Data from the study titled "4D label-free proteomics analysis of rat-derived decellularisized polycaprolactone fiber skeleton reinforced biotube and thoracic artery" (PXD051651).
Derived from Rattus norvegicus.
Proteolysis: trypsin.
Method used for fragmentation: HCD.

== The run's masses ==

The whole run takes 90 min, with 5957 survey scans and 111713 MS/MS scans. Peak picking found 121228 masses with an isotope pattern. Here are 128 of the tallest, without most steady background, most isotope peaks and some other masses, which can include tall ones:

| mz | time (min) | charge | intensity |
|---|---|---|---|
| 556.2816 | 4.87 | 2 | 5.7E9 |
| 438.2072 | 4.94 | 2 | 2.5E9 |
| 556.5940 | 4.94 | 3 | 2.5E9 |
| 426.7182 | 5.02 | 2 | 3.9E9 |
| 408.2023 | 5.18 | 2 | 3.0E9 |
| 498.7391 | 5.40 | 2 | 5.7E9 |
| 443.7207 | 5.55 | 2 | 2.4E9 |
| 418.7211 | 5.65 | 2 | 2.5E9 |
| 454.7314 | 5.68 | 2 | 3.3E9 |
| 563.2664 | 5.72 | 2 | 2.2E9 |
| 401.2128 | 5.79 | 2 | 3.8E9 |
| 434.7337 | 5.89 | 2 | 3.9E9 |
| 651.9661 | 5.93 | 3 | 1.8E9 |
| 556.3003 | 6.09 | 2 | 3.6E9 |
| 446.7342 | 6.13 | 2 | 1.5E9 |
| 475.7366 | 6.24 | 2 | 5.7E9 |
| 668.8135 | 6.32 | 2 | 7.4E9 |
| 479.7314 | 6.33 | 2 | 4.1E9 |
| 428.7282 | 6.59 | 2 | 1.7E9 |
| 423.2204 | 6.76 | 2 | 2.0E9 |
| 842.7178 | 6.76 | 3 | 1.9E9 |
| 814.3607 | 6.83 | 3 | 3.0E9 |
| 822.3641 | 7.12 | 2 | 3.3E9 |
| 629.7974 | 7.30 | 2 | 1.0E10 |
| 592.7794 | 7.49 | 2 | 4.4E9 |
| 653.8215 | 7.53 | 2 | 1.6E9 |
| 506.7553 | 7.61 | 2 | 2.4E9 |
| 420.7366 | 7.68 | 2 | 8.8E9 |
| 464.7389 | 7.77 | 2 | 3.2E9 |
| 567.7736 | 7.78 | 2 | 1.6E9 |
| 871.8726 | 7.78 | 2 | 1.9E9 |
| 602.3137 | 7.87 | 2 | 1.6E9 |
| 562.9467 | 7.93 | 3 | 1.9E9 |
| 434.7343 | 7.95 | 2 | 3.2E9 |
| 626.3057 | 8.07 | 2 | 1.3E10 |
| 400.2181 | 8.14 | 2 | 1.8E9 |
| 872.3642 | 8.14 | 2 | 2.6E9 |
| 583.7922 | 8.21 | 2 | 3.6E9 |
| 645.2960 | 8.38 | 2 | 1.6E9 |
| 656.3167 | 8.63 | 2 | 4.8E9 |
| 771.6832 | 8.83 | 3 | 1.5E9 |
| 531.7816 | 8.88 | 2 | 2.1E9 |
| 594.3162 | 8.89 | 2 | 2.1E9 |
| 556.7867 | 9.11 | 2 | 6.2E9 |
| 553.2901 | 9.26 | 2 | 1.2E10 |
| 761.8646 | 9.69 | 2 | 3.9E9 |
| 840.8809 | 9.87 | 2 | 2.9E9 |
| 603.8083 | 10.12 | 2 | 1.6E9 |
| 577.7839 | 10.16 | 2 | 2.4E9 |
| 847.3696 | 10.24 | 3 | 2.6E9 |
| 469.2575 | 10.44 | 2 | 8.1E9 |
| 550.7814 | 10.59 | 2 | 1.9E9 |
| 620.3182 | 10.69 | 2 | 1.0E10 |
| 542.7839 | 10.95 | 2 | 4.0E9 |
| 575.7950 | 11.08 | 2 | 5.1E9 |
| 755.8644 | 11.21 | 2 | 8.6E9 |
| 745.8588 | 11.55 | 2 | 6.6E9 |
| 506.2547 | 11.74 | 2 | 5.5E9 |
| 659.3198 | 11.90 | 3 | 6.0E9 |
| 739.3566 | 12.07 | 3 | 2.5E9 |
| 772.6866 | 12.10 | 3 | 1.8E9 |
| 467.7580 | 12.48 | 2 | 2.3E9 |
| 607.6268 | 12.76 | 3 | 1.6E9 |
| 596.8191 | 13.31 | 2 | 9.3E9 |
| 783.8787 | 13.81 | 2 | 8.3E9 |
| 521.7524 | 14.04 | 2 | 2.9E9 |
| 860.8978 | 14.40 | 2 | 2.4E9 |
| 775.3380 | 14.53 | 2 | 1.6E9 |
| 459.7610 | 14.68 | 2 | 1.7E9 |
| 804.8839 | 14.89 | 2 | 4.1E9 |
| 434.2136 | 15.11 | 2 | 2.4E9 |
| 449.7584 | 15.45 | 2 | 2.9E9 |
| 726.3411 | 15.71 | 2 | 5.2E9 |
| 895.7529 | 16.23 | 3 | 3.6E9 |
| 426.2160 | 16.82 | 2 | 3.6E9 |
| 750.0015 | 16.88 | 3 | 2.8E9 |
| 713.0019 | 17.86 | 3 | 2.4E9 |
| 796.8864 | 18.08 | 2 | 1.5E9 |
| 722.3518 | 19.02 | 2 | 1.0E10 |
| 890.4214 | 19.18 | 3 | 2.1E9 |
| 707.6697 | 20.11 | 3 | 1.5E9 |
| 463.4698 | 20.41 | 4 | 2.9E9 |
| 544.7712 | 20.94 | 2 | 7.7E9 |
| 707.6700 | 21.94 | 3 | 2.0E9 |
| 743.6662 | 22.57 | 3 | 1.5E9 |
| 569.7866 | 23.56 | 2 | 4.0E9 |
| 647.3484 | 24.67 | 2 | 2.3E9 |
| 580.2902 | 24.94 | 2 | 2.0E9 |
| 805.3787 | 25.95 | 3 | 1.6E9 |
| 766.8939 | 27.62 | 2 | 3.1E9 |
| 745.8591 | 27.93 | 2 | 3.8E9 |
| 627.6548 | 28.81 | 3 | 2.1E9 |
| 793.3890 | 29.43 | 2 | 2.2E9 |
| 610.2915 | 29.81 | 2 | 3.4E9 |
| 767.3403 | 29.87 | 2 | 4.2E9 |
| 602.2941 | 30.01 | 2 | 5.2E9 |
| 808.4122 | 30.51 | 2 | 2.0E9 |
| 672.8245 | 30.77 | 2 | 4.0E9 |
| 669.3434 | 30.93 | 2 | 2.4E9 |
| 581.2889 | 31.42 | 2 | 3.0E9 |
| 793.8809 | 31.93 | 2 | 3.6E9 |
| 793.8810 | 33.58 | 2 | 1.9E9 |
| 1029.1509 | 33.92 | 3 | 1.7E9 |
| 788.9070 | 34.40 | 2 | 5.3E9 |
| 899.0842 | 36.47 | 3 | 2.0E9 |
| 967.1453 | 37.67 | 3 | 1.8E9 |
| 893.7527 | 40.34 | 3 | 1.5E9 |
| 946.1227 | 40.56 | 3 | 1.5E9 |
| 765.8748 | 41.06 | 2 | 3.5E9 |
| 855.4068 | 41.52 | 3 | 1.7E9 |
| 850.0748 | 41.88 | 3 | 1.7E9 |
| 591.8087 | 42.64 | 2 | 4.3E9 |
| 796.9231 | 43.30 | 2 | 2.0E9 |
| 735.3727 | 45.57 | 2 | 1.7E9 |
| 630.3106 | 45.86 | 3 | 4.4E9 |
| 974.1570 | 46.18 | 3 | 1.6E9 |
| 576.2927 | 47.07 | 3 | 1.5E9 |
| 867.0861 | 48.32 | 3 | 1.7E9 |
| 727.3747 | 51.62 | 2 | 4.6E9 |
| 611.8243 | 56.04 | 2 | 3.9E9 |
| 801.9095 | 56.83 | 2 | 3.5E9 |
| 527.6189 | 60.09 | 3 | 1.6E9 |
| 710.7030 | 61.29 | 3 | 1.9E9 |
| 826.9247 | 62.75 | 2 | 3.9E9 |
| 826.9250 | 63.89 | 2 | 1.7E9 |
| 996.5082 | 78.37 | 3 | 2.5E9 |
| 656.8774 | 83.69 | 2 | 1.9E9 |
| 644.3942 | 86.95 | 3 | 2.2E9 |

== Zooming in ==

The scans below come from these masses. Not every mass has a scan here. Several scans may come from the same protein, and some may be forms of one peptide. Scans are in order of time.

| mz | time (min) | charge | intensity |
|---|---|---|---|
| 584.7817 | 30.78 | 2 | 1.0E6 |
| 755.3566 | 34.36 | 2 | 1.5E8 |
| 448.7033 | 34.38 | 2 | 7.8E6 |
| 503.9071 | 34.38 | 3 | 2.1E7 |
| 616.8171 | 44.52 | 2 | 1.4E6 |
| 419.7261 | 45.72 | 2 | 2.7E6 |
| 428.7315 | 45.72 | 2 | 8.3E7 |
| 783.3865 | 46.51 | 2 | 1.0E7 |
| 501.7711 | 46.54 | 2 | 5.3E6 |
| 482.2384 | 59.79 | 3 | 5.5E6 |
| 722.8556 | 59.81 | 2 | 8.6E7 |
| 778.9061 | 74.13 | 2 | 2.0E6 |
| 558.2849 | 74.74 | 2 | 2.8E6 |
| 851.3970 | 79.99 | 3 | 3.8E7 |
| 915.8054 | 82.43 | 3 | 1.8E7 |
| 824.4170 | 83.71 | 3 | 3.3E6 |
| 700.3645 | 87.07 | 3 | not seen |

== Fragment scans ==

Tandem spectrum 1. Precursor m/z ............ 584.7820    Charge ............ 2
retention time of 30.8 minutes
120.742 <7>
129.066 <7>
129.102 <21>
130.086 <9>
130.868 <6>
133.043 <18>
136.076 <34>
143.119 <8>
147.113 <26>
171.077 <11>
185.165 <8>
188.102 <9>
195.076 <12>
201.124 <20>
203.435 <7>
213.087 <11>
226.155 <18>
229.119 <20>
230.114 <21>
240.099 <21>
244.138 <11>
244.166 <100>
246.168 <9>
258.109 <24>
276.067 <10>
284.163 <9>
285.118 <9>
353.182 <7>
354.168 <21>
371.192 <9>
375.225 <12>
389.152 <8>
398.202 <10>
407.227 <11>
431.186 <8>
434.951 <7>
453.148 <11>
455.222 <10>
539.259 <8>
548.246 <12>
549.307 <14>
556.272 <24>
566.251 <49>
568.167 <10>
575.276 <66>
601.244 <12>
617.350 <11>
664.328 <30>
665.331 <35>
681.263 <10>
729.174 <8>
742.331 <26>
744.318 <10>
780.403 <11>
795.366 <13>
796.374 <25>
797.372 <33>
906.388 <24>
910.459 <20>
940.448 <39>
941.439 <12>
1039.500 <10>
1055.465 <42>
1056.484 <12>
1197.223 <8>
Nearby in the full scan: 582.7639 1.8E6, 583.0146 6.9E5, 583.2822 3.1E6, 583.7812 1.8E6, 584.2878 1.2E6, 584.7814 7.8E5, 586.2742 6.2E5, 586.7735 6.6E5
Match: IDC[+57.0215]YEIVEK
P(correct): 0.99
Also possible: none
Protein: Collagen type XII alpha 1 chain (Col12a1, A0A0G2KAJ7)
Peak labels:
  129.102 y(1)-H2O
  130.086 y(1)-NH3
  133.043 immonium C(cam)
  136.076 immonium Y
  147.113 y(1)
  201.124 a(2)
  229.119 b(2)
  375.225 y(3)
  389.152 b(3)
  453.148 internal C[+57.0215]YE
  617.350 y(5)
  681.263 b(5)
  940.448 y(7)
  1055.465 y(8)

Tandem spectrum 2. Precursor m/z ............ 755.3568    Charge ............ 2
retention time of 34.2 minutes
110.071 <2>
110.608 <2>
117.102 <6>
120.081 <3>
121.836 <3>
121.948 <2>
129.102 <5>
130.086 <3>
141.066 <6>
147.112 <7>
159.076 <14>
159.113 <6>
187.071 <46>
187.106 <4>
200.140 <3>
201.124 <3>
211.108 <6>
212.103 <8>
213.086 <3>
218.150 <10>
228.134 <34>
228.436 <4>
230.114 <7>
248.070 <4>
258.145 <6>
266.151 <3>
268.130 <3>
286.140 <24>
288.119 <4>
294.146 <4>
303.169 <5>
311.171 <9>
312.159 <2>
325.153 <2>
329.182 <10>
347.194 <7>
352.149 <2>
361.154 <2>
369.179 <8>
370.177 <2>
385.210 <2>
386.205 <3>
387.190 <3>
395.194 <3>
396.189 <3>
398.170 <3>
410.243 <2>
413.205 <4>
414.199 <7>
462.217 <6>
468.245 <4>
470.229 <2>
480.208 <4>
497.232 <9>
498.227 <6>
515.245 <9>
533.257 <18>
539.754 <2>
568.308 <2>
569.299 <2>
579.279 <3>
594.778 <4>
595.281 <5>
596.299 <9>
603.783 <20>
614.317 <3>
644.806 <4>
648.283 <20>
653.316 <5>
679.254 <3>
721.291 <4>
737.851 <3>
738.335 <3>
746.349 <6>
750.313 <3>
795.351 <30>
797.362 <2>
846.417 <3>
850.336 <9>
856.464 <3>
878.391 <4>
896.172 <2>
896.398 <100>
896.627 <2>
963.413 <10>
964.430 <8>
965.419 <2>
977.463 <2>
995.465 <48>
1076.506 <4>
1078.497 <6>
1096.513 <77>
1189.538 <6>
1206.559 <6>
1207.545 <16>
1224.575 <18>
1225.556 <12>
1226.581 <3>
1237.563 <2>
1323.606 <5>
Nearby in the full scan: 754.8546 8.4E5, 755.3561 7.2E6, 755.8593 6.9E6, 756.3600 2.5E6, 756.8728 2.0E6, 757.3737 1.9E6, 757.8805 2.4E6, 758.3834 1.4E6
Match: GEVQTVTFDADEAK
P(correct): 0.99
Also possible: none
Protein: Collagen type XII alpha 1 chain (Col12a1, A0A0G2KAJ7)
Peak labels:
  120.081 immonium F
  129.102 y(1)-H2O
  130.086 y(1)-NH3
  147.112 y(1)
  159.076 a(2)
  187.071 b(2)
  200.140 y(2)-H2O
  201.124 y(2)-NH3
  212.103 internal QT-H2O
  218.150 y(2)
  228.134 internal VQ
  230.114 internal QT
  258.145 a(3)
  268.130 b(3)-H2O
  286.140 b(3)
  329.182 y(3)-H2O
  347.194 y(3)
  386.205 a(4)
  396.189 b(4)-H2O
  414.199 b(4)
  462.217 y(4)
  497.232 b(5)-H2O
  515.245 b(5)
  533.257 y(5)
  539.754 y(10)-H2O 2+
  596.299 b(6)-H2O
  603.783 y(11)-H2O 2+
  614.317 b(6)
  648.283 y(6)
  653.316 y(12)-H2O 2+
  746.349 parent-H2O 2+
  795.351 y(7)
  878.391 y(8)-H2O
  896.398 y(8)
  977.463 b(9)
  995.465 y(9)
  1078.497 y(10)-H2O
  1096.513 y(10)
  1206.559 y(11)-H2O
  1207.545 y(11)-NH3
  1224.575 y(11)

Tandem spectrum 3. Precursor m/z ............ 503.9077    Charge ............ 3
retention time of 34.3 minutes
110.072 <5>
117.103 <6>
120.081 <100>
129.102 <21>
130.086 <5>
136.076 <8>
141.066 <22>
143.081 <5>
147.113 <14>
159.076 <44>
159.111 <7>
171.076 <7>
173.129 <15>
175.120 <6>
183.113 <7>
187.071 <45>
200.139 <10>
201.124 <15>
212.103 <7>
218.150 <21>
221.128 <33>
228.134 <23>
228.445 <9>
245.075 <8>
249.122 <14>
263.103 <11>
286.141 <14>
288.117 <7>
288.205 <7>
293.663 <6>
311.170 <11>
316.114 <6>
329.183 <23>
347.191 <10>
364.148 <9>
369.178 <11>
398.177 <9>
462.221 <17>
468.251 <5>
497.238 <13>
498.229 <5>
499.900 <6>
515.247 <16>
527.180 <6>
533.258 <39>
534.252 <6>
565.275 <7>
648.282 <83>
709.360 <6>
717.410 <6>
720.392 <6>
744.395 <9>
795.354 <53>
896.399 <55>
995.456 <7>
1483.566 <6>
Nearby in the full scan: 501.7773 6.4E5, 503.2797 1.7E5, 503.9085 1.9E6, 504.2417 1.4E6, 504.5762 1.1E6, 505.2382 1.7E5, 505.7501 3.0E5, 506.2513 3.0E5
Same neutral mass as scan 2, at another charge and at about the same time. The peaks in common include that scan's y(2), y(3), y(4), y(5), y(6), y(7), y(8) and y(9).
Match: GEVQTVTFDADEAK
P(correct): 0.99
Also possible: none
Protein: Collagen type XII alpha 1 chain (Col12a1, A0A0G2KAJ7)
Peak labels:
  120.081 immonium F
  129.102 y(1)-H2O
  130.086 y(1)-NH3
  147.113 y(1)
  159.076 a(2)
  187.071 b(2)
  200.139 y(2)-H2O
  201.124 y(2)-NH3
  218.150 y(2)
  221.128 internal TF-CO
  228.134 internal VQ
  245.075 internal DE
  249.122 internal TF
  263.103 internal FD
  286.141 b(3)
  316.114 internal ADE
  329.183 y(3)-H2O
  347.191 y(3)
  364.148 internal TFD
  398.177 y(7) 2+
  462.221 y(4)
  497.238 b(5)-H2O
  498.229 y(9) 2+
  515.247 b(5)
  533.258 y(5)
  648.282 y(6)
  795.354 y(7)
  896.399 y(8)
  995.456 y(9)

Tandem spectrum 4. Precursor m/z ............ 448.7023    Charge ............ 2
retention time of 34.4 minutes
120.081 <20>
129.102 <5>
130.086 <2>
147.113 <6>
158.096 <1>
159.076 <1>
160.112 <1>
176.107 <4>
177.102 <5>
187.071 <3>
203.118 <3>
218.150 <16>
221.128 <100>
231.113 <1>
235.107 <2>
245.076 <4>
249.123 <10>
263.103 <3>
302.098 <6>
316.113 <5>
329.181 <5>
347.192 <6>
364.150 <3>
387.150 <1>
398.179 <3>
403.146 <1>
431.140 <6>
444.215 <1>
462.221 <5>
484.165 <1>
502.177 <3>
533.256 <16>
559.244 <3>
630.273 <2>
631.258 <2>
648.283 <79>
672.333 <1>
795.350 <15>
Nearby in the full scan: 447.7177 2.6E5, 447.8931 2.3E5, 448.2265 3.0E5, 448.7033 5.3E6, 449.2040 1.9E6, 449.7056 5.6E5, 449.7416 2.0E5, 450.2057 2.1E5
Compared with scan 2, this peptide measures about 613.31 Da lighter. The two peak together, so the shorter may have broken off the longer in the ion source. The peaks in common include that scan's y(1), y(2), y(3), y(4), y(5), y(6) and y(7). Moved by the same mass: scan 2's b(9) to 364.150 (b(3) here).
Match: TFDADEAK
P(correct): 0.99
Also possible: none
Protein: Collagen type XII alpha 1 chain (Col12a1, A0A0G2KAJ7)
Peak labels:
  120.081 immonium F
  129.102 y(1)-H2O
  130.086 y(1)-NH3
  147.113 y(1)
  159.076 internal DA-CO
  187.071 internal DA
  218.150 y(2)
  221.128 a(2)
  231.113 b(2)-H2O
  235.107 internal FD-CO
  245.076 internal DE
  249.123 b(2)
  263.103 internal FD
  302.098 internal DAD
  316.113 internal ADE
  329.181 y(3)-H2O
  347.192 y(3)
  364.150 b(3)
  387.150 internal ADEA
  398.179 y(7) 2+
  431.140 internal DADE
  462.221 y(4)
  533.256 y(5)
  630.273 y(6)-H2O
  631.258 y(6)-NH3
  648.283 y(6)
  795.350 y(7)

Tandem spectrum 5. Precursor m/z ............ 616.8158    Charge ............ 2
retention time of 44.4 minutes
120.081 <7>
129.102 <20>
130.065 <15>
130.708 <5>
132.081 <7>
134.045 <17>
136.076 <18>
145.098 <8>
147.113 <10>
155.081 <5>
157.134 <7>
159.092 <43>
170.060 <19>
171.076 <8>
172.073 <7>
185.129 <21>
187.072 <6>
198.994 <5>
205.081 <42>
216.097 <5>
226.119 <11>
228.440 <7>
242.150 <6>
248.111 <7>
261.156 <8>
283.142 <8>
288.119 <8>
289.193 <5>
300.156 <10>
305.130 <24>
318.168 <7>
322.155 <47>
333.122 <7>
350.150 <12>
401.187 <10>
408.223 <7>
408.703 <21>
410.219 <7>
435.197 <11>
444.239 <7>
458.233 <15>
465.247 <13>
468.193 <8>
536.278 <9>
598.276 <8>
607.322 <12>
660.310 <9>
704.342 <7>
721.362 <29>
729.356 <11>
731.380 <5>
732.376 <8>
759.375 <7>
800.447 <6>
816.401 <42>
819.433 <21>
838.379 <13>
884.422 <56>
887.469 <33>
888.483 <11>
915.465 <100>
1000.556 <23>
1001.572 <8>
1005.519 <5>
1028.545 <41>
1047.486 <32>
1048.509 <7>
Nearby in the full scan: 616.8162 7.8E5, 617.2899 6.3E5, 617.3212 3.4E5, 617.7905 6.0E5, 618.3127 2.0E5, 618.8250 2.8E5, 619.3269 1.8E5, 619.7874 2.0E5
Match: DYRPQVGVIAD
P(correct): 0.99
Also possible: none
Protein: Collagen type XII alpha 1 chain (Col12a1, A0A0G2KAJ7)
Peak labels:
  134.045 y(1)
  136.076 immonium Y
  187.072 y(2)-H2O
  205.081 y(2)
  300.156 y(3)-H2O
  318.168 y(3)
  408.703 b(7) 2+
  435.197 b(3)
  458.233 b(8) 2+
  660.310 b(5)
  731.380 a(6)
  759.375 b(6)
  816.401 b(7)
  887.469 a(8)
  915.465 b(8)
  1000.556 a(9)
  1028.545 b(9)

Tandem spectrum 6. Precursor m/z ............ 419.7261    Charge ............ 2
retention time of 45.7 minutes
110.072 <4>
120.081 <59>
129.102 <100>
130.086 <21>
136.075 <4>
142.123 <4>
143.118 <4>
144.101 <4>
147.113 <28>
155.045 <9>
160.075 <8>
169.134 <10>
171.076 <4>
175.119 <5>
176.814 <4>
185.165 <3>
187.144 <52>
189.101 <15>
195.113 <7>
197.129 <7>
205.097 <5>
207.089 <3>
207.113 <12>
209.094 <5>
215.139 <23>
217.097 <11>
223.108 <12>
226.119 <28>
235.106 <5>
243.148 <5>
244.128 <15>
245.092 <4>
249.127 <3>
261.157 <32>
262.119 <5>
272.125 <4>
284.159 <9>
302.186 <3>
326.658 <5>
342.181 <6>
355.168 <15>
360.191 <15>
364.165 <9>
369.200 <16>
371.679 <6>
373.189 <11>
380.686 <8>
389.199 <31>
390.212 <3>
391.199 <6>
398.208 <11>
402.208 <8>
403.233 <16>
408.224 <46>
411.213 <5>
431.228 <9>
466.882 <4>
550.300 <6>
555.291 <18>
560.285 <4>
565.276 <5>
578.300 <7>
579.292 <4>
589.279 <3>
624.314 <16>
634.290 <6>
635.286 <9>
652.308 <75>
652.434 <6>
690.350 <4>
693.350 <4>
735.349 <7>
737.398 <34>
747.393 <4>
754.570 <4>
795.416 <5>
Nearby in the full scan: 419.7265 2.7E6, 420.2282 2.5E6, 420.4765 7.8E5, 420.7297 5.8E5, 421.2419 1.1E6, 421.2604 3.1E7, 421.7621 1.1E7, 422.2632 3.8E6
Match: TLS[-18.0106]FFNK
P(correct): 0.90
Also possible: none
Protein: Collagen type XII alpha 1 chain (Col12a1, A0A0G2KAJ7)
Peak labels:
  120.081 immonium F
  129.102 y(1)-H2O
  130.086 y(1)-NH3
  147.113 y(1)
  187.144 a(2)
  189.101 internal S[-18.0106]F-CO
  197.129 b(2)-H2O
  215.139 b(2)
  217.097 internal S[-18.0106]F
  244.128 y(2)-NH3
  261.157 y(2)
  262.119 internal FN
  284.159 b(3)
  360.191 y(6)-H2O 2+
  364.165 internal S[-18.0106]FF
  369.200 y(6) 2+
  390.212 y(3)-H2O
  391.199 y(3)-NH3
  403.233 a(4)
  408.224 y(3)
  411.213 parent-NH3 2+
  431.228 b(4)
  550.300 a(5)
  555.291 y(4)
  560.285 b(5)-H2O
  578.300 b(5)
  624.314 y(5)
  737.398 y(6)

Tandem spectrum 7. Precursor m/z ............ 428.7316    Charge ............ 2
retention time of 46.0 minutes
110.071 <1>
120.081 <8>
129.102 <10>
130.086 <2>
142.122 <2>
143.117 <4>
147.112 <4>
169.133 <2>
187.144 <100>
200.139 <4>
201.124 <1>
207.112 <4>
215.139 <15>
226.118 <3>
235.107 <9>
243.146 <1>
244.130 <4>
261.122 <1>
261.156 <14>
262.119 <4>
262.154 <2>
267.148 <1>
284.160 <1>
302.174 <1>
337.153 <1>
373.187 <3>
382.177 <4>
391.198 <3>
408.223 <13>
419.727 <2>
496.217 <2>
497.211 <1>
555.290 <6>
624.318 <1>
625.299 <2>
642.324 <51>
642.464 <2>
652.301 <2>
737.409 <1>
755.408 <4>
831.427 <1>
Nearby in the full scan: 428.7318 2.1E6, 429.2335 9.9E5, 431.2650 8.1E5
Compared with scan 6, the neutral mass is about 18.01 Da heavier. Shared peaks include scan 6's b(2), y(1), y(2), y(3) and y(4). Moved by the same mass: scan 6's b(3) to 302.174, y(5) to 642.324, y(6) to 755.408.
Match: TLSFFNK
P(correct): 0.99
Also possible: none
Protein: Collagen type XII alpha 1 chain (Col12a1, A0A0G2KAJ7)
Peak labels:
  120.081 immonium F
  129.102 y(1)-H2O
  130.086 y(1)-NH3
  147.112 y(1)
  187.144 a(2)
  201.124 internal LS
  207.112 internal SF-CO
  215.139 b(2)
  235.107 internal SF
  243.146 y(2)-H2O
  244.130 y(2)-NH3
  261.156 y(2)
  262.119 internal FN
  284.160 b(3)-H2O
  302.174 b(3)
  382.177 internal SFF
  391.198 y(3)-NH3
  408.223 y(3)
  419.727 parent-H2O 2+
  496.217 internal SFFN
  555.290 y(4)
  624.318 y(5)-H2O
  625.299 y(5)-NH3
  642.324 y(5)
  755.408 y(6)

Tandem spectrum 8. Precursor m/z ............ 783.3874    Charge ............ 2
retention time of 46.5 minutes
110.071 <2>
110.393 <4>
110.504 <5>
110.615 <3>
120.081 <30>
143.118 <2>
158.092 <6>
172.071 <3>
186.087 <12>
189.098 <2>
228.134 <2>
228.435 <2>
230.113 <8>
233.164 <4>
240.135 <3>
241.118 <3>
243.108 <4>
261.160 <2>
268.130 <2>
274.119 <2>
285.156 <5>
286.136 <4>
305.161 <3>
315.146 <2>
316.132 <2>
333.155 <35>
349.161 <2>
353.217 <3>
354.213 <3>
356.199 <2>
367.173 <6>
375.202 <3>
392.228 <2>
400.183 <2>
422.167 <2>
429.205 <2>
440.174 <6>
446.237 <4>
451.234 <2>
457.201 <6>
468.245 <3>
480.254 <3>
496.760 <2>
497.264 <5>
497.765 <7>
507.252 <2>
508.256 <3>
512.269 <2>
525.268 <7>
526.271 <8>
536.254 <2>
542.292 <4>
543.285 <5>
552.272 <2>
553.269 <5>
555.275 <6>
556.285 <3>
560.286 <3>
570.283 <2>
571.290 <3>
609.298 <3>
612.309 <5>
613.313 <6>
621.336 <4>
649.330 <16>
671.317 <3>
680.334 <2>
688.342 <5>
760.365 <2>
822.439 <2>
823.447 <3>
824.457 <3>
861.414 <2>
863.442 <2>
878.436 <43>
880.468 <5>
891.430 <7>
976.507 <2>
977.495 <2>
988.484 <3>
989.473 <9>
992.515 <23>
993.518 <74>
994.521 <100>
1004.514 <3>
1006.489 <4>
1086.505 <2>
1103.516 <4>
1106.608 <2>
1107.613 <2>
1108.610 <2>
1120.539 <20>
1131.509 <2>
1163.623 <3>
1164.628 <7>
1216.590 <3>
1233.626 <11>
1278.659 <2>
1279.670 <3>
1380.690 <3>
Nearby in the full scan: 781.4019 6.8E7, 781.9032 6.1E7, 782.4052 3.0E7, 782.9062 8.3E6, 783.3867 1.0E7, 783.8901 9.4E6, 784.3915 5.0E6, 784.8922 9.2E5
Match: NAFINQPTAELHPN
P(correct): 0.99
Also possible: none
Protein: Collagen type XII alpha 1 chain (Col12a1, A0A0G2KAJ7)
Peak labels:
  110.071 immonium H
  120.081 immonium F
  158.092 a(2)
  186.087 b(2)
  230.113 y(2)
  305.161 a(3)
  315.146 b(3)-H2O
  316.132 b(3)-NH3
  333.155 b(3)
  349.161 y(3)-H2O
  367.173 y(3)
  375.202 internal FIN
  446.237 b(4)
  480.254 y(4)
  512.269 internal PTAEL
  560.286 b(5)
  609.298 y(5)
  649.330 internal PTAELH
  671.317 b(6)-NH3
  680.334 y(6)
  688.342 b(6)
  861.414 y(8)-NH3
  878.436 y(8)
  988.484 y(9)-H2O
  989.473 y(9)-NH3
  1006.489 y(9)
  1103.516 y(10)-NH3
  1120.539 y(10)
  1216.590 y(11)-NH3
  1233.626 y(11)
  1380.690 y(12)

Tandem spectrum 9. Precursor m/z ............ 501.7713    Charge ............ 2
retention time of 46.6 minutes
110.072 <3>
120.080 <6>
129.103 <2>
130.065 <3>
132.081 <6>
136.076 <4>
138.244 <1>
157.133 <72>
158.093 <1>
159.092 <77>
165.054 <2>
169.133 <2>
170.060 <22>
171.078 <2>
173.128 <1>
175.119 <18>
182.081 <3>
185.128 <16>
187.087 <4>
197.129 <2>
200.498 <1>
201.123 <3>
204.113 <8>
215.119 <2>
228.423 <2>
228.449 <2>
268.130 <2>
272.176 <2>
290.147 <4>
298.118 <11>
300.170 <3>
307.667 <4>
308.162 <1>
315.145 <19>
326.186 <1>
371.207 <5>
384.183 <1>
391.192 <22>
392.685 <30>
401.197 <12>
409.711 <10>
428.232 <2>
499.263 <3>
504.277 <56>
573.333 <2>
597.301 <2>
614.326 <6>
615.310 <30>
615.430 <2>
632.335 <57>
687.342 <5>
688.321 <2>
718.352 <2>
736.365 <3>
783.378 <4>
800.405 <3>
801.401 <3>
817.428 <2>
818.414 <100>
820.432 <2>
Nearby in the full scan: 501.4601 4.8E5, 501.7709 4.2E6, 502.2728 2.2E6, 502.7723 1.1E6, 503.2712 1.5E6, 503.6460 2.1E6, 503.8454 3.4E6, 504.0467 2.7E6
Match: AIWQITDR
P(correct): 0.99
Also possible: none
Protein: Collagen type XII alpha 1 chain (Col12a1, A0A0G2KAJ7)
Peak labels:
  157.133 a(2)
  158.093 y(1)-NH3
  159.092 immonium W
  175.119 y(1)
  185.128 b(2)
  272.176 internal IW-CO
  290.147 y(2)
  300.170 internal IW
  307.667 y(5)-H2O 2+
  315.145 internal WQ
  371.207 b(3)
  391.192 y(3)
  401.197 y(6)-NH3 2+
  409.711 y(6) 2+
  428.232 internal IWQ
  499.263 b(4)
  504.277 y(4)
  614.326 y(5)-H2O
  615.310 y(5)-NH3
  632.335 y(5)
  800.405 y(6)-H2O
  818.414 y(6)

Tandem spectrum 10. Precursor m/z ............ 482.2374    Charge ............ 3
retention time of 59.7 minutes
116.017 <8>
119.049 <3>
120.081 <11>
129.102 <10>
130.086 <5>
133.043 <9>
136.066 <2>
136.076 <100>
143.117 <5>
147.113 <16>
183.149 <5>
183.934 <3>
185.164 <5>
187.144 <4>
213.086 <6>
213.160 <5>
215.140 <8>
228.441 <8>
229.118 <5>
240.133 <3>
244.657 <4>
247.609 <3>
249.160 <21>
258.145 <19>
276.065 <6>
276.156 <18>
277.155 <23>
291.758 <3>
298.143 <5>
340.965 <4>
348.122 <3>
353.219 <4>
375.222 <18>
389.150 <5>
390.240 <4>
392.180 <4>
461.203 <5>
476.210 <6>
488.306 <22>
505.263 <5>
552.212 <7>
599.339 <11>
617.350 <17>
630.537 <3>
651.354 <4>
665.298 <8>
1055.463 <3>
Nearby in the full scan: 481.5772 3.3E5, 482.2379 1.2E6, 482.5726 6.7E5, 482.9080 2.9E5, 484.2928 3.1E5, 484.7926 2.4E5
Compared with scan 1, this peptide measures about 276.14 Da heavier. Recurring here: scan 1's y(1), y(3), y(5) and y(8). Moved by the same mass: that scan's b(2) to 505.263 (b(4) here), b(3) to 665.298 (b(5) here).
Match: IYIDC[+57.0215]YEIVEK
P(correct): 0.99
Also possible: none
Protein: Collagen type XII alpha 1 chain (Col12a1, A0A0G2KAJ7)
Peak labels:
  129.102 y(1)-H2O
  130.086 y(1)-NH3
  133.043 immonium C(cam)
  136.076 immonium Y
  147.113 y(1)
  185.164 internal IV-CO
  213.160 internal IV
  229.118 internal ID
  244.657 y(4) 2+
  249.160 a(2)
  258.145 y(2)-H2O
  276.065 internal DC[+57.0215]
  276.156 y(2)
  277.155 b(2)
  375.222 y(3)
  389.150 internal IDC[+57.0215]
  390.240 b(3)
  392.180 internal YID
  488.306 y(4)
  505.263 b(4)
  552.212 internal YIDC[+57.0215]
  599.339 y(5)-H2O
  617.350 y(5)
  665.298 b(5)
  1055.463 y(8)

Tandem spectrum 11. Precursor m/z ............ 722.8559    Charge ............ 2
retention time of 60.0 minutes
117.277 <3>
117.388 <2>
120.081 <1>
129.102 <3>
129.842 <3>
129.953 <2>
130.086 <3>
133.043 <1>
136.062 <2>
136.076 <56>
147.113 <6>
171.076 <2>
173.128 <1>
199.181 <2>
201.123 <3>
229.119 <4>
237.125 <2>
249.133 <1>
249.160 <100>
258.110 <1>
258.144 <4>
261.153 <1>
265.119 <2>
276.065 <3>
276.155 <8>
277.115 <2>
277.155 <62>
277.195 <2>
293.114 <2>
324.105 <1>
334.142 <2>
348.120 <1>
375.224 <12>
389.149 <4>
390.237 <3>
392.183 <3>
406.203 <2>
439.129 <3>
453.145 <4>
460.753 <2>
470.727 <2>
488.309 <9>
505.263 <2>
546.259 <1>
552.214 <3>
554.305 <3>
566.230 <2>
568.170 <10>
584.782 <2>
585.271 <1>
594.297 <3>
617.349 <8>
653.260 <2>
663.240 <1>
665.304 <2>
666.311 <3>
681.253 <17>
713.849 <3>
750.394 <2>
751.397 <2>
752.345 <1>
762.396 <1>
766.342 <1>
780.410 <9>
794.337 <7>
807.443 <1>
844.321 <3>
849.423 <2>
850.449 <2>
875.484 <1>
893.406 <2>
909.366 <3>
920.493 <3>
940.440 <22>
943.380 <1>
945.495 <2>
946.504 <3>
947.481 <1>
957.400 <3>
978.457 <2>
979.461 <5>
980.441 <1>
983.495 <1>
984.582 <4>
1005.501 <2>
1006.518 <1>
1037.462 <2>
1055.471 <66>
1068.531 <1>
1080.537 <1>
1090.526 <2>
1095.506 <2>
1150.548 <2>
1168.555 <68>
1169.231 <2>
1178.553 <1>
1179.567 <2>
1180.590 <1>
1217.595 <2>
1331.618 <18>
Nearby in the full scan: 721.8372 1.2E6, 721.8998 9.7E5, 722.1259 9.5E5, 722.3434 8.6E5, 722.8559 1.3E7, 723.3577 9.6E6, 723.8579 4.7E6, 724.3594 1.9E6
Same neutral mass as scan 10, in a different charge state and at about the same time. The peaks in common include that scan's b(4), b(5), y(1), y(2), y(3), y(4), y(5) and y(8).
Match: IYIDC[+57.0215]YEIVEK
P(correct): 0.99
Also possible: none
Protein: Collagen type XII alpha 1 chain (Col12a1, A0A0G2KAJ7)
Peak labels:
  129.102 y(1)-H2O
  130.086 y(1)-NH3
  133.043 immonium C(cam)
  136.076 immonium Y
  147.113 y(1)
  201.123 internal ID-CO
  229.119 internal ID
  249.160 a(2)
  258.144 y(2)-H2O
  265.119 internal YE-CO
  276.065 internal DC[+57.0215]
  276.155 y(2)
  277.155 b(2)
  293.114 internal YE
  375.224 y(3)
  389.149 internal IDC[+57.0215]
  390.237 b(3)
  392.183 internal YID
  439.129 internal DC[+57.0215]Y
  453.145 internal C[+57.0215]YE
  470.727 y(7) 2+
  488.309 y(4)
  505.263 b(4)
  552.214 internal YIDC[+57.0215]
  566.230 internal C[+57.0215]YEI
  568.170 internal DC[+57.0215]YE
  584.782 y(9) 2+
  617.349 y(5)
  665.304 b(5)
  666.311 y(10) 2+
  713.849 parent-H2O 2+
  762.396 y(6)-H2O
  780.410 y(6)
  940.440 y(7)
  957.400 b(7)
  1037.462 y(8)-H2O
  1055.471 y(8)
  1150.548 y(9)-H2O
  1168.555 y(9)
  1331.618 y(10)

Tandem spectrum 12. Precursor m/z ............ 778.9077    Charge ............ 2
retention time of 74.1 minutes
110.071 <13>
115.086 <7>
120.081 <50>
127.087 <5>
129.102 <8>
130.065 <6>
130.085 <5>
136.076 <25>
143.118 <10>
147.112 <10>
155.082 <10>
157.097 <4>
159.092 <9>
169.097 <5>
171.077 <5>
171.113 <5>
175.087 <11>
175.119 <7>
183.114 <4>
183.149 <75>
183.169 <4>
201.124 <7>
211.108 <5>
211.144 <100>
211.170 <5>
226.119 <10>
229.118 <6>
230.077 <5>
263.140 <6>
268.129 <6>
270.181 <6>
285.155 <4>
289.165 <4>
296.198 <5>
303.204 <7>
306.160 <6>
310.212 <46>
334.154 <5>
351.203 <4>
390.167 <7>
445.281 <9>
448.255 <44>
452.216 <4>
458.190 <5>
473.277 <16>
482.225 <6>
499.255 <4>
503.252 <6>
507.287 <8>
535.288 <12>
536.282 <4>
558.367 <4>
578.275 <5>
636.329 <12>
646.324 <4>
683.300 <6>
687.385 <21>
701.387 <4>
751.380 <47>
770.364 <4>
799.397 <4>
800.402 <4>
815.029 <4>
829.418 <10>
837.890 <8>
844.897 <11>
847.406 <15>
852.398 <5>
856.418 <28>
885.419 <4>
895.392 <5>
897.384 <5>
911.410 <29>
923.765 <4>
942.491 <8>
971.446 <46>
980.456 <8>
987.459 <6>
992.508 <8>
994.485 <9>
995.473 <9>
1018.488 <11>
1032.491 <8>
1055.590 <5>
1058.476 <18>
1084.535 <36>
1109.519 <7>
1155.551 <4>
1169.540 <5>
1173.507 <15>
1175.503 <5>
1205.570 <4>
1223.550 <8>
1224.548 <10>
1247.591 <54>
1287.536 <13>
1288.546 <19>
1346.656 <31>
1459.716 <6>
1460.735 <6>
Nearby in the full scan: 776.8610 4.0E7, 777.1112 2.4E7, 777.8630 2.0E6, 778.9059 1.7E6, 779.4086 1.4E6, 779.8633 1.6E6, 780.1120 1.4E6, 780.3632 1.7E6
Match: PLVYLDGYTSPGFK
P(correct): 0.90
Also possible: none
Protein: Collagen type XII alpha 1 chain (Col12a1, A0A0G2KAJ7)
Peak labels:
  120.081 immonium F
  127.087 internal PG-CO
  129.102 y(1)-H2O
  130.085 y(1)-NH3
  136.076 immonium Y
  147.112 y(1)
  155.082 internal PG
  183.149 a(2)
  201.124 internal LD-CO
  211.144 b(2)
  229.118 internal LD
  263.140 internal VY
  310.212 b(3)
  351.203 y(3)
  445.281 a(4)
  448.255 y(4)
  473.277 b(4)
  535.288 y(5)
  636.329 y(6)
  701.387 b(6)
  799.397 y(7)
  856.418 y(8)
  971.446 y(9)
  1084.535 y(10)
  1247.591 y(11)
  1346.656 y(12)

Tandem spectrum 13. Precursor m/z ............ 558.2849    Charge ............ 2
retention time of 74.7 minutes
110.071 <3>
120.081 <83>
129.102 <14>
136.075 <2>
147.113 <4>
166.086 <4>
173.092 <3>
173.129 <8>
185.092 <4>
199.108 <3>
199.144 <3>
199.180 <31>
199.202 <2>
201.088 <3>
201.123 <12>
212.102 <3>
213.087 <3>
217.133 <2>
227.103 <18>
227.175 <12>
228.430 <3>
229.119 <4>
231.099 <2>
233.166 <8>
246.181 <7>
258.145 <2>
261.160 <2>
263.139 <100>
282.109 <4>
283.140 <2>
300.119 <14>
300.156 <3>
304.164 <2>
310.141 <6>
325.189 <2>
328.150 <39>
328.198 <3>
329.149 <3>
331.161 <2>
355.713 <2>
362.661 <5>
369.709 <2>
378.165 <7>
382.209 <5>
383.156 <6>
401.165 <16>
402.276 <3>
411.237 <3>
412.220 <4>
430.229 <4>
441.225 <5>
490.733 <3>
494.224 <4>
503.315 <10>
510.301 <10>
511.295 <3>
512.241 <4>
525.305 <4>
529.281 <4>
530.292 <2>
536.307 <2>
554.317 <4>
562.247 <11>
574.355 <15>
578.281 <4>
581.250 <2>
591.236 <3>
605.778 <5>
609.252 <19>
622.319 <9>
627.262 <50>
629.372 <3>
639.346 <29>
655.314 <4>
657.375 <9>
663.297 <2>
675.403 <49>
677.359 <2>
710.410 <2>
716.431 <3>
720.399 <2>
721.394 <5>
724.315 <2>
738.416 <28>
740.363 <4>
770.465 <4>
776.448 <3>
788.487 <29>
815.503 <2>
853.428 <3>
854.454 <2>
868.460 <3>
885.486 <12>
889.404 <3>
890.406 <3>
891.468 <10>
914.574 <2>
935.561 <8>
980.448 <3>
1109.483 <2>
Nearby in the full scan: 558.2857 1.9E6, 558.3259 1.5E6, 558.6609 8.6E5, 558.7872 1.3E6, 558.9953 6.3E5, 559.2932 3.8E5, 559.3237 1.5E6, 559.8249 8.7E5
Match: LLPETPSDPF
P(correct): 0.99
Also possible: none
Protein: Collagen type XII alpha 1 chain (Col12a1, A0A0G2KAJ7)
Peak labels:
  120.081 immonium F
  166.086 y(1)
  199.180 a(2)
  227.175 b(2)
  263.139 y(2)
  282.109 internal PSD-H2O
  300.119 internal PSD
  310.141 internal PET-H2O
  328.150 internal PET
  378.165 y(3)
  401.165 internal TPSD
  536.307 b(5)-H2O
  554.317 b(5)
  562.247 y(5)
  627.262 internal PETPSD
  663.297 y(6)
  853.428 b(8)

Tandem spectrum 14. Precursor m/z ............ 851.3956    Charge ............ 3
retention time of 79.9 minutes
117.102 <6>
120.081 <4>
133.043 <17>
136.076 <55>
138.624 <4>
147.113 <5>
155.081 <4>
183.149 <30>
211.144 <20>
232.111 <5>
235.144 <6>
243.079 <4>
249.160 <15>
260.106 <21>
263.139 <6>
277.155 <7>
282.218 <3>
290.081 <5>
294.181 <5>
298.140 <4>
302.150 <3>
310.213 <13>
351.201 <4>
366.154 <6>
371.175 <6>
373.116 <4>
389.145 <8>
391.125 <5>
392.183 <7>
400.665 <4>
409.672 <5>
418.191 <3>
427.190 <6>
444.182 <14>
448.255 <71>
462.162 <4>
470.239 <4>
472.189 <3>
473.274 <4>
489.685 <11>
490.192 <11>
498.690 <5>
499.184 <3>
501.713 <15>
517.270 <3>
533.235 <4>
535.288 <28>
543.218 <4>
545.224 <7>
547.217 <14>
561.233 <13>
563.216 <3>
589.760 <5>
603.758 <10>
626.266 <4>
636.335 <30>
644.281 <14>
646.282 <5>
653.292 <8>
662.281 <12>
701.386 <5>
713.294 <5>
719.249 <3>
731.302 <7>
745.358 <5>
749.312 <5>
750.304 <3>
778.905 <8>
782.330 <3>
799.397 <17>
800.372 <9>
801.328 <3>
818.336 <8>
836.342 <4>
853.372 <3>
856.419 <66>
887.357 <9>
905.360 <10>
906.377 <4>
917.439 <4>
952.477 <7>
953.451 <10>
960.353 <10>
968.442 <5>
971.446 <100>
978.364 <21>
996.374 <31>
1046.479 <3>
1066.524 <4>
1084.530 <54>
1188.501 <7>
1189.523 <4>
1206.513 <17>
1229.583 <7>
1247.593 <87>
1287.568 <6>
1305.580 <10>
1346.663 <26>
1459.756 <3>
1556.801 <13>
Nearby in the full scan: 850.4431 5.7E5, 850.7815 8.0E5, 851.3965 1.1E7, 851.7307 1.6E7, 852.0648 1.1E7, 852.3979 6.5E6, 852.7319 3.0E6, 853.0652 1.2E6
Compared with scan 12, the neutral mass is about 995.36 Da heavier. Recurring here: scan 12's y(5), y(6), y(7), y(8), y(9), y(10), y(11) and y(12). Shifted by that mass: that scan's b(2) to 1206.513 (b(11) here), b(3) to 1305.580 (b(12) here).
Match: VC[+57.0215]ETATSSC[+57.0215]PLVYLDGYTSPGFK
P(correct): 0.99
Also possible: none
Protein: Collagen type XII alpha 1 chain (Col12a1, A0A0G2KAJ7)
Peak labels:
  120.081 immonium F
  133.043 immonium C(cam)
  136.076 immonium Y
  147.113 y(1)
  155.081 internal PG
  183.149 internal PL-CO
  211.144 internal PL
  232.111 a(2)
  235.144 internal VY-CO
  260.106 b(2)
  263.139 internal VY
  277.155 y(2)-NH3
  290.081 internal C[+57.0215]E
  294.181 y(2)
  302.150 internal PGF
  310.213 internal PLV
  351.201 y(3)
  371.175 internal C[+57.0215]PL
  373.116 internal C[+57.0215]ET-H2O
  389.145 b(3)
  391.125 internal C[+57.0215]ET
  392.183 internal YLD
  448.255 y(4)
  462.162 internal C[+57.0215]ETA
  472.189 b(4)-H2O
  473.274 internal PLVY
  490.192 b(4)
  533.235 a(5)
  535.288 y(5)
  543.218 b(5)-H2O
  561.233 b(5)
  636.335 y(6)
  662.281 b(6)
  701.386 internal PLVYLD
  731.302 b(7)-H2O
  749.312 b(7)
  778.905 y(14) 2+
  799.397 y(7)
  818.336 b(8)-H2O
  836.342 b(8)
  856.419 y(8)
  971.446 y(9)
  978.364 b(9)-H2O
  996.374 b(9)
  1066.524 y(10)-H2O
  1084.530 y(10)
  1188.501 b(11)-H2O
  1206.513 b(11)
  1229.583 y(11)-H2O
  1247.593 y(11)
  1287.568 b(12)-H2O
  1305.580 b(12)
  1346.663 y(12)
  1459.756 y(13)
  1556.801 y(14)

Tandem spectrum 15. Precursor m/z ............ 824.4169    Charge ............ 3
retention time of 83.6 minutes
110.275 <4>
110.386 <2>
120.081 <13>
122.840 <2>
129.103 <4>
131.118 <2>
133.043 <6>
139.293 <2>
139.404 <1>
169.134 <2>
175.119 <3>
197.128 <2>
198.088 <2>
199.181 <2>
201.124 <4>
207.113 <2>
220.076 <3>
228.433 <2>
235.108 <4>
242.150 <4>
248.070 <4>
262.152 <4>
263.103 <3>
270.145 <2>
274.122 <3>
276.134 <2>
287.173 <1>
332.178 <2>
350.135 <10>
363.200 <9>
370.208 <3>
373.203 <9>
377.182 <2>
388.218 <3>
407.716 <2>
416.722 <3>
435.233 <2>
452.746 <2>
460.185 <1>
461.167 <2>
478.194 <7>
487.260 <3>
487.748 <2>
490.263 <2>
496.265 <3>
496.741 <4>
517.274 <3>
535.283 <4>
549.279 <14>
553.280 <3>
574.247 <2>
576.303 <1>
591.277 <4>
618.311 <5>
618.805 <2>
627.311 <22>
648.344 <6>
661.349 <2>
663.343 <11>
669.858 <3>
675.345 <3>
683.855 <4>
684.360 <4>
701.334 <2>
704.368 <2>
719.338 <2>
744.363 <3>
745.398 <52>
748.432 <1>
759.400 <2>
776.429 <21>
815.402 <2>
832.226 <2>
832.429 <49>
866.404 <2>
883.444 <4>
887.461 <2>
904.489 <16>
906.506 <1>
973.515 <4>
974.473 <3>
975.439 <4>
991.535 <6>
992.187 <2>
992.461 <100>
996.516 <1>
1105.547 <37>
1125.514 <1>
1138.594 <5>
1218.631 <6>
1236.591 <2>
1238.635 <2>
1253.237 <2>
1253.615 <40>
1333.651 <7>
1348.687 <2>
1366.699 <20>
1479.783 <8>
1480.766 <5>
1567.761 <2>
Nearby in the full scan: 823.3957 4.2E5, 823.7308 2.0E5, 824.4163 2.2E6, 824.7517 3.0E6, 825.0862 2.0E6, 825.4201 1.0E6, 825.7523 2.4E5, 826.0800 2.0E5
Match: KSATFQIQSFDIIC[+57.0215]SPVWTSR
P(correct): 0.99
Also possible: none
Protein: Collagen type XII alpha 1 chain (Col12a1, A0A0G2KAJ7)
Peak labels:
  120.081 immonium F
  133.043 immonium C(cam)
  169.134 internal PV-CO
  175.119 y(1)
  197.128 internal PV
  207.113 internal SF-CO
  220.076 internal C[+57.0215]S-CO
  235.108 internal SF
  242.150 internal QI
  248.070 internal C[+57.0215]S
  262.152 y(2)
  263.103 internal FD
  270.145 b(3)-NH3
  274.122 internal IC[+57.0215]
  276.134 internal FQ
  287.173 b(3)
  332.178 b(6) 2+
  350.135 internal SFD
  363.200 y(3)
  370.208 b(4)-H2O
  373.203 y(6) 2+
  377.182 internal TFQ
  388.218 b(4)
  407.716 y(7)-H2O 2+
  416.722 y(7) 2+
  452.746 b(8) 2+
  478.194 internal QSFD
  487.260 b(9)-H2O 2+
  487.748 b(9)-NH3 2+
  490.263 internal TFQI
  496.265 b(9) 2+
  496.741 y(8) 2+
  517.274 b(5)-H2O
  535.283 b(5)
  549.279 y(4)
  553.280 y(9) 2+
  618.311 b(11)-H2O 2+
  618.805 b(11)-NH3 2+
  627.311 b(11) 2+
  648.344 y(5)
  663.343 b(6)
  675.345 b(12)-NH3 2+
  683.855 b(12) 2+
  684.360 b(12) 2+ iso1
  745.398 y(6)
  748.432 a(7)
  759.400 b(7)-NH3
  776.429 b(7)
  815.402 y(7)-NH3
  832.429 y(7)
  887.461 b(8)-NH3
  904.489 b(8)
  973.515 b(9)-H2O
  975.439 y(8)-NH3
  991.535 b(9)
  992.461 y(8)
  1105.547 y(9)
  1138.594 b(10)
  1218.631 y(10)
  1236.591 b(11)-NH3
  1253.615 b(11)
  1333.651 y(11)
  1348.687 b(12)-H2O
  1366.699 b(12)
  1479.783 b(13)
  1567.761 y(13)

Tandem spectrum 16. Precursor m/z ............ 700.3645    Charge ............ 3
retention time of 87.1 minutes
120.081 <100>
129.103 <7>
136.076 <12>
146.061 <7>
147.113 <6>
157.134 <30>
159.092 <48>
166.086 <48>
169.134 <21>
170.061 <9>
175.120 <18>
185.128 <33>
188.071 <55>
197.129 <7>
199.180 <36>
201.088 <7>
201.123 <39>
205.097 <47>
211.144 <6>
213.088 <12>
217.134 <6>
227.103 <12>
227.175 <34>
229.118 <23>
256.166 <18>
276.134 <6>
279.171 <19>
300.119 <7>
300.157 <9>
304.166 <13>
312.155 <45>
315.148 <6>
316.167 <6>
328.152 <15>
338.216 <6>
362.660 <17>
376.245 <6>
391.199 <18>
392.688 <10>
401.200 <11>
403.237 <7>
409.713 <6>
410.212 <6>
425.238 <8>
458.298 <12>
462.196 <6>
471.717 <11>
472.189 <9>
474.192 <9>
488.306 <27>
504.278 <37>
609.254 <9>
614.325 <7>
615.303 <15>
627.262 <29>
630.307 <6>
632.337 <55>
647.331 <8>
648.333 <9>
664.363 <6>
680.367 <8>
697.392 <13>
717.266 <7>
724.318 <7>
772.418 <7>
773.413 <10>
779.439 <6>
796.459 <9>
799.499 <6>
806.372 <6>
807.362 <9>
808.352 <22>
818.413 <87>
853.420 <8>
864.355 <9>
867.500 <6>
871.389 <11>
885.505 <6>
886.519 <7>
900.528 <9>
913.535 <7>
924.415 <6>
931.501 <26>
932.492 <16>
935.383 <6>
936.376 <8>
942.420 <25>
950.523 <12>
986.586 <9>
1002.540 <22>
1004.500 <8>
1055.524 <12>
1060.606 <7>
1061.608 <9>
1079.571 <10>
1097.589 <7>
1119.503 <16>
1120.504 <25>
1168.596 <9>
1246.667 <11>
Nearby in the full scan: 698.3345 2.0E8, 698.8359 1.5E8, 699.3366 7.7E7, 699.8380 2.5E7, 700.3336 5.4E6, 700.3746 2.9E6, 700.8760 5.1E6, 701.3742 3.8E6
Relative to scan 13, this peptide measures about 983.52 Da heavier. Shared peaks include that scan's b(2) and b(8). Shifted by that mass: that scan's y(2) to 1246.667 (y(10) here).
Match: LLPETPSDPFAIWQITDR
P(correct): 0.99
Also possible: none
Protein: Collagen type XII alpha 1 chain (Col12a1, A0A0G2KAJ7)
Peak labels:
  120.081 immonium F
  159.092 immonium W
  175.120 y(1)
  199.180 a(2)
  227.175 b(2)
  300.119 internal PSD
  316.167 internal PFA
  328.152 internal PET
  391.199 y(3)
  401.200 y(6)-NH3 2+
  409.713 y(6) 2+
  410.212 y(6) 2+ iso1
  504.278 y(4)
  614.325 y(5)-H2O
  615.303 y(5)-NH3
  627.262 internal PETPSD
  632.337 y(5)
  818.413 y(6)
  853.420 b(8)
  931.501 y(7)
  1002.540 y(8)
  1168.596 b(11)
  1246.667 y(10)

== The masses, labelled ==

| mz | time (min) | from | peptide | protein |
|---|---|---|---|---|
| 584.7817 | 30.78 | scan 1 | IDC[+57.0215]YEIVEK | Col12a1 |
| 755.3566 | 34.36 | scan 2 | GEVQTVTFDADEAK | Col12a1 |
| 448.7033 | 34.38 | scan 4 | TFDADEAK | Col12a1 |
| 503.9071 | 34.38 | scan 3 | GEVQTVTFDADEAK | Col12a1 |
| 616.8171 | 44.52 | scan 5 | DYRPQVGVIAD | Col12a1 |
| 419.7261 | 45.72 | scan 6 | TLS[-18.0106]FFNK | Col12a1 |
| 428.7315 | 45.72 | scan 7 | TLSFFNK | Col12a1 |
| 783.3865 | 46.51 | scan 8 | NAFINQPTAELHPN | Col12a1 |
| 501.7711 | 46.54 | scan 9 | AIWQITDR | Col12a1 |
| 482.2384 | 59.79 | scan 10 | IYIDC[+57.0215]YEIVEK | Col12a1 |
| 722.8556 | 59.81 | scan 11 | IYIDC[+57.0215]YEIVEK | Col12a1 |
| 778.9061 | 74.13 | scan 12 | PLVYLDGYTSPGFK | Col12a1 |
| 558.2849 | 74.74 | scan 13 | LLPETPSDPF | Col12a1 |
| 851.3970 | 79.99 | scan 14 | VC[+57.0215]ETATSSC[+57.0215]PLVYLDGYTSPGFK | Col12a1 |
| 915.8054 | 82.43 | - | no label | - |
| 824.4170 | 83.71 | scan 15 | KSATFQIQSFDIIC[+57.0215]SPVWTSR | Col12a1 |
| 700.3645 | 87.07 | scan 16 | LLPETPSDPFAIWQITDR | Col12a1 |

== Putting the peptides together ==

- Scans 1, 2, 3, 4, 5, 6, 7, 8, 9, 10, 11, 12, 13, 14, 15 and 16: 13 peptides of Collagen type XII alpha 1 chain (Col12a1, A0A0G2KAJ7). These scans cover residues 2501-2523, 2559-2572, 2586-2614, 2619-2625, 2629-2642, 2663-2673 and 2698-2718 of its 3064 residues.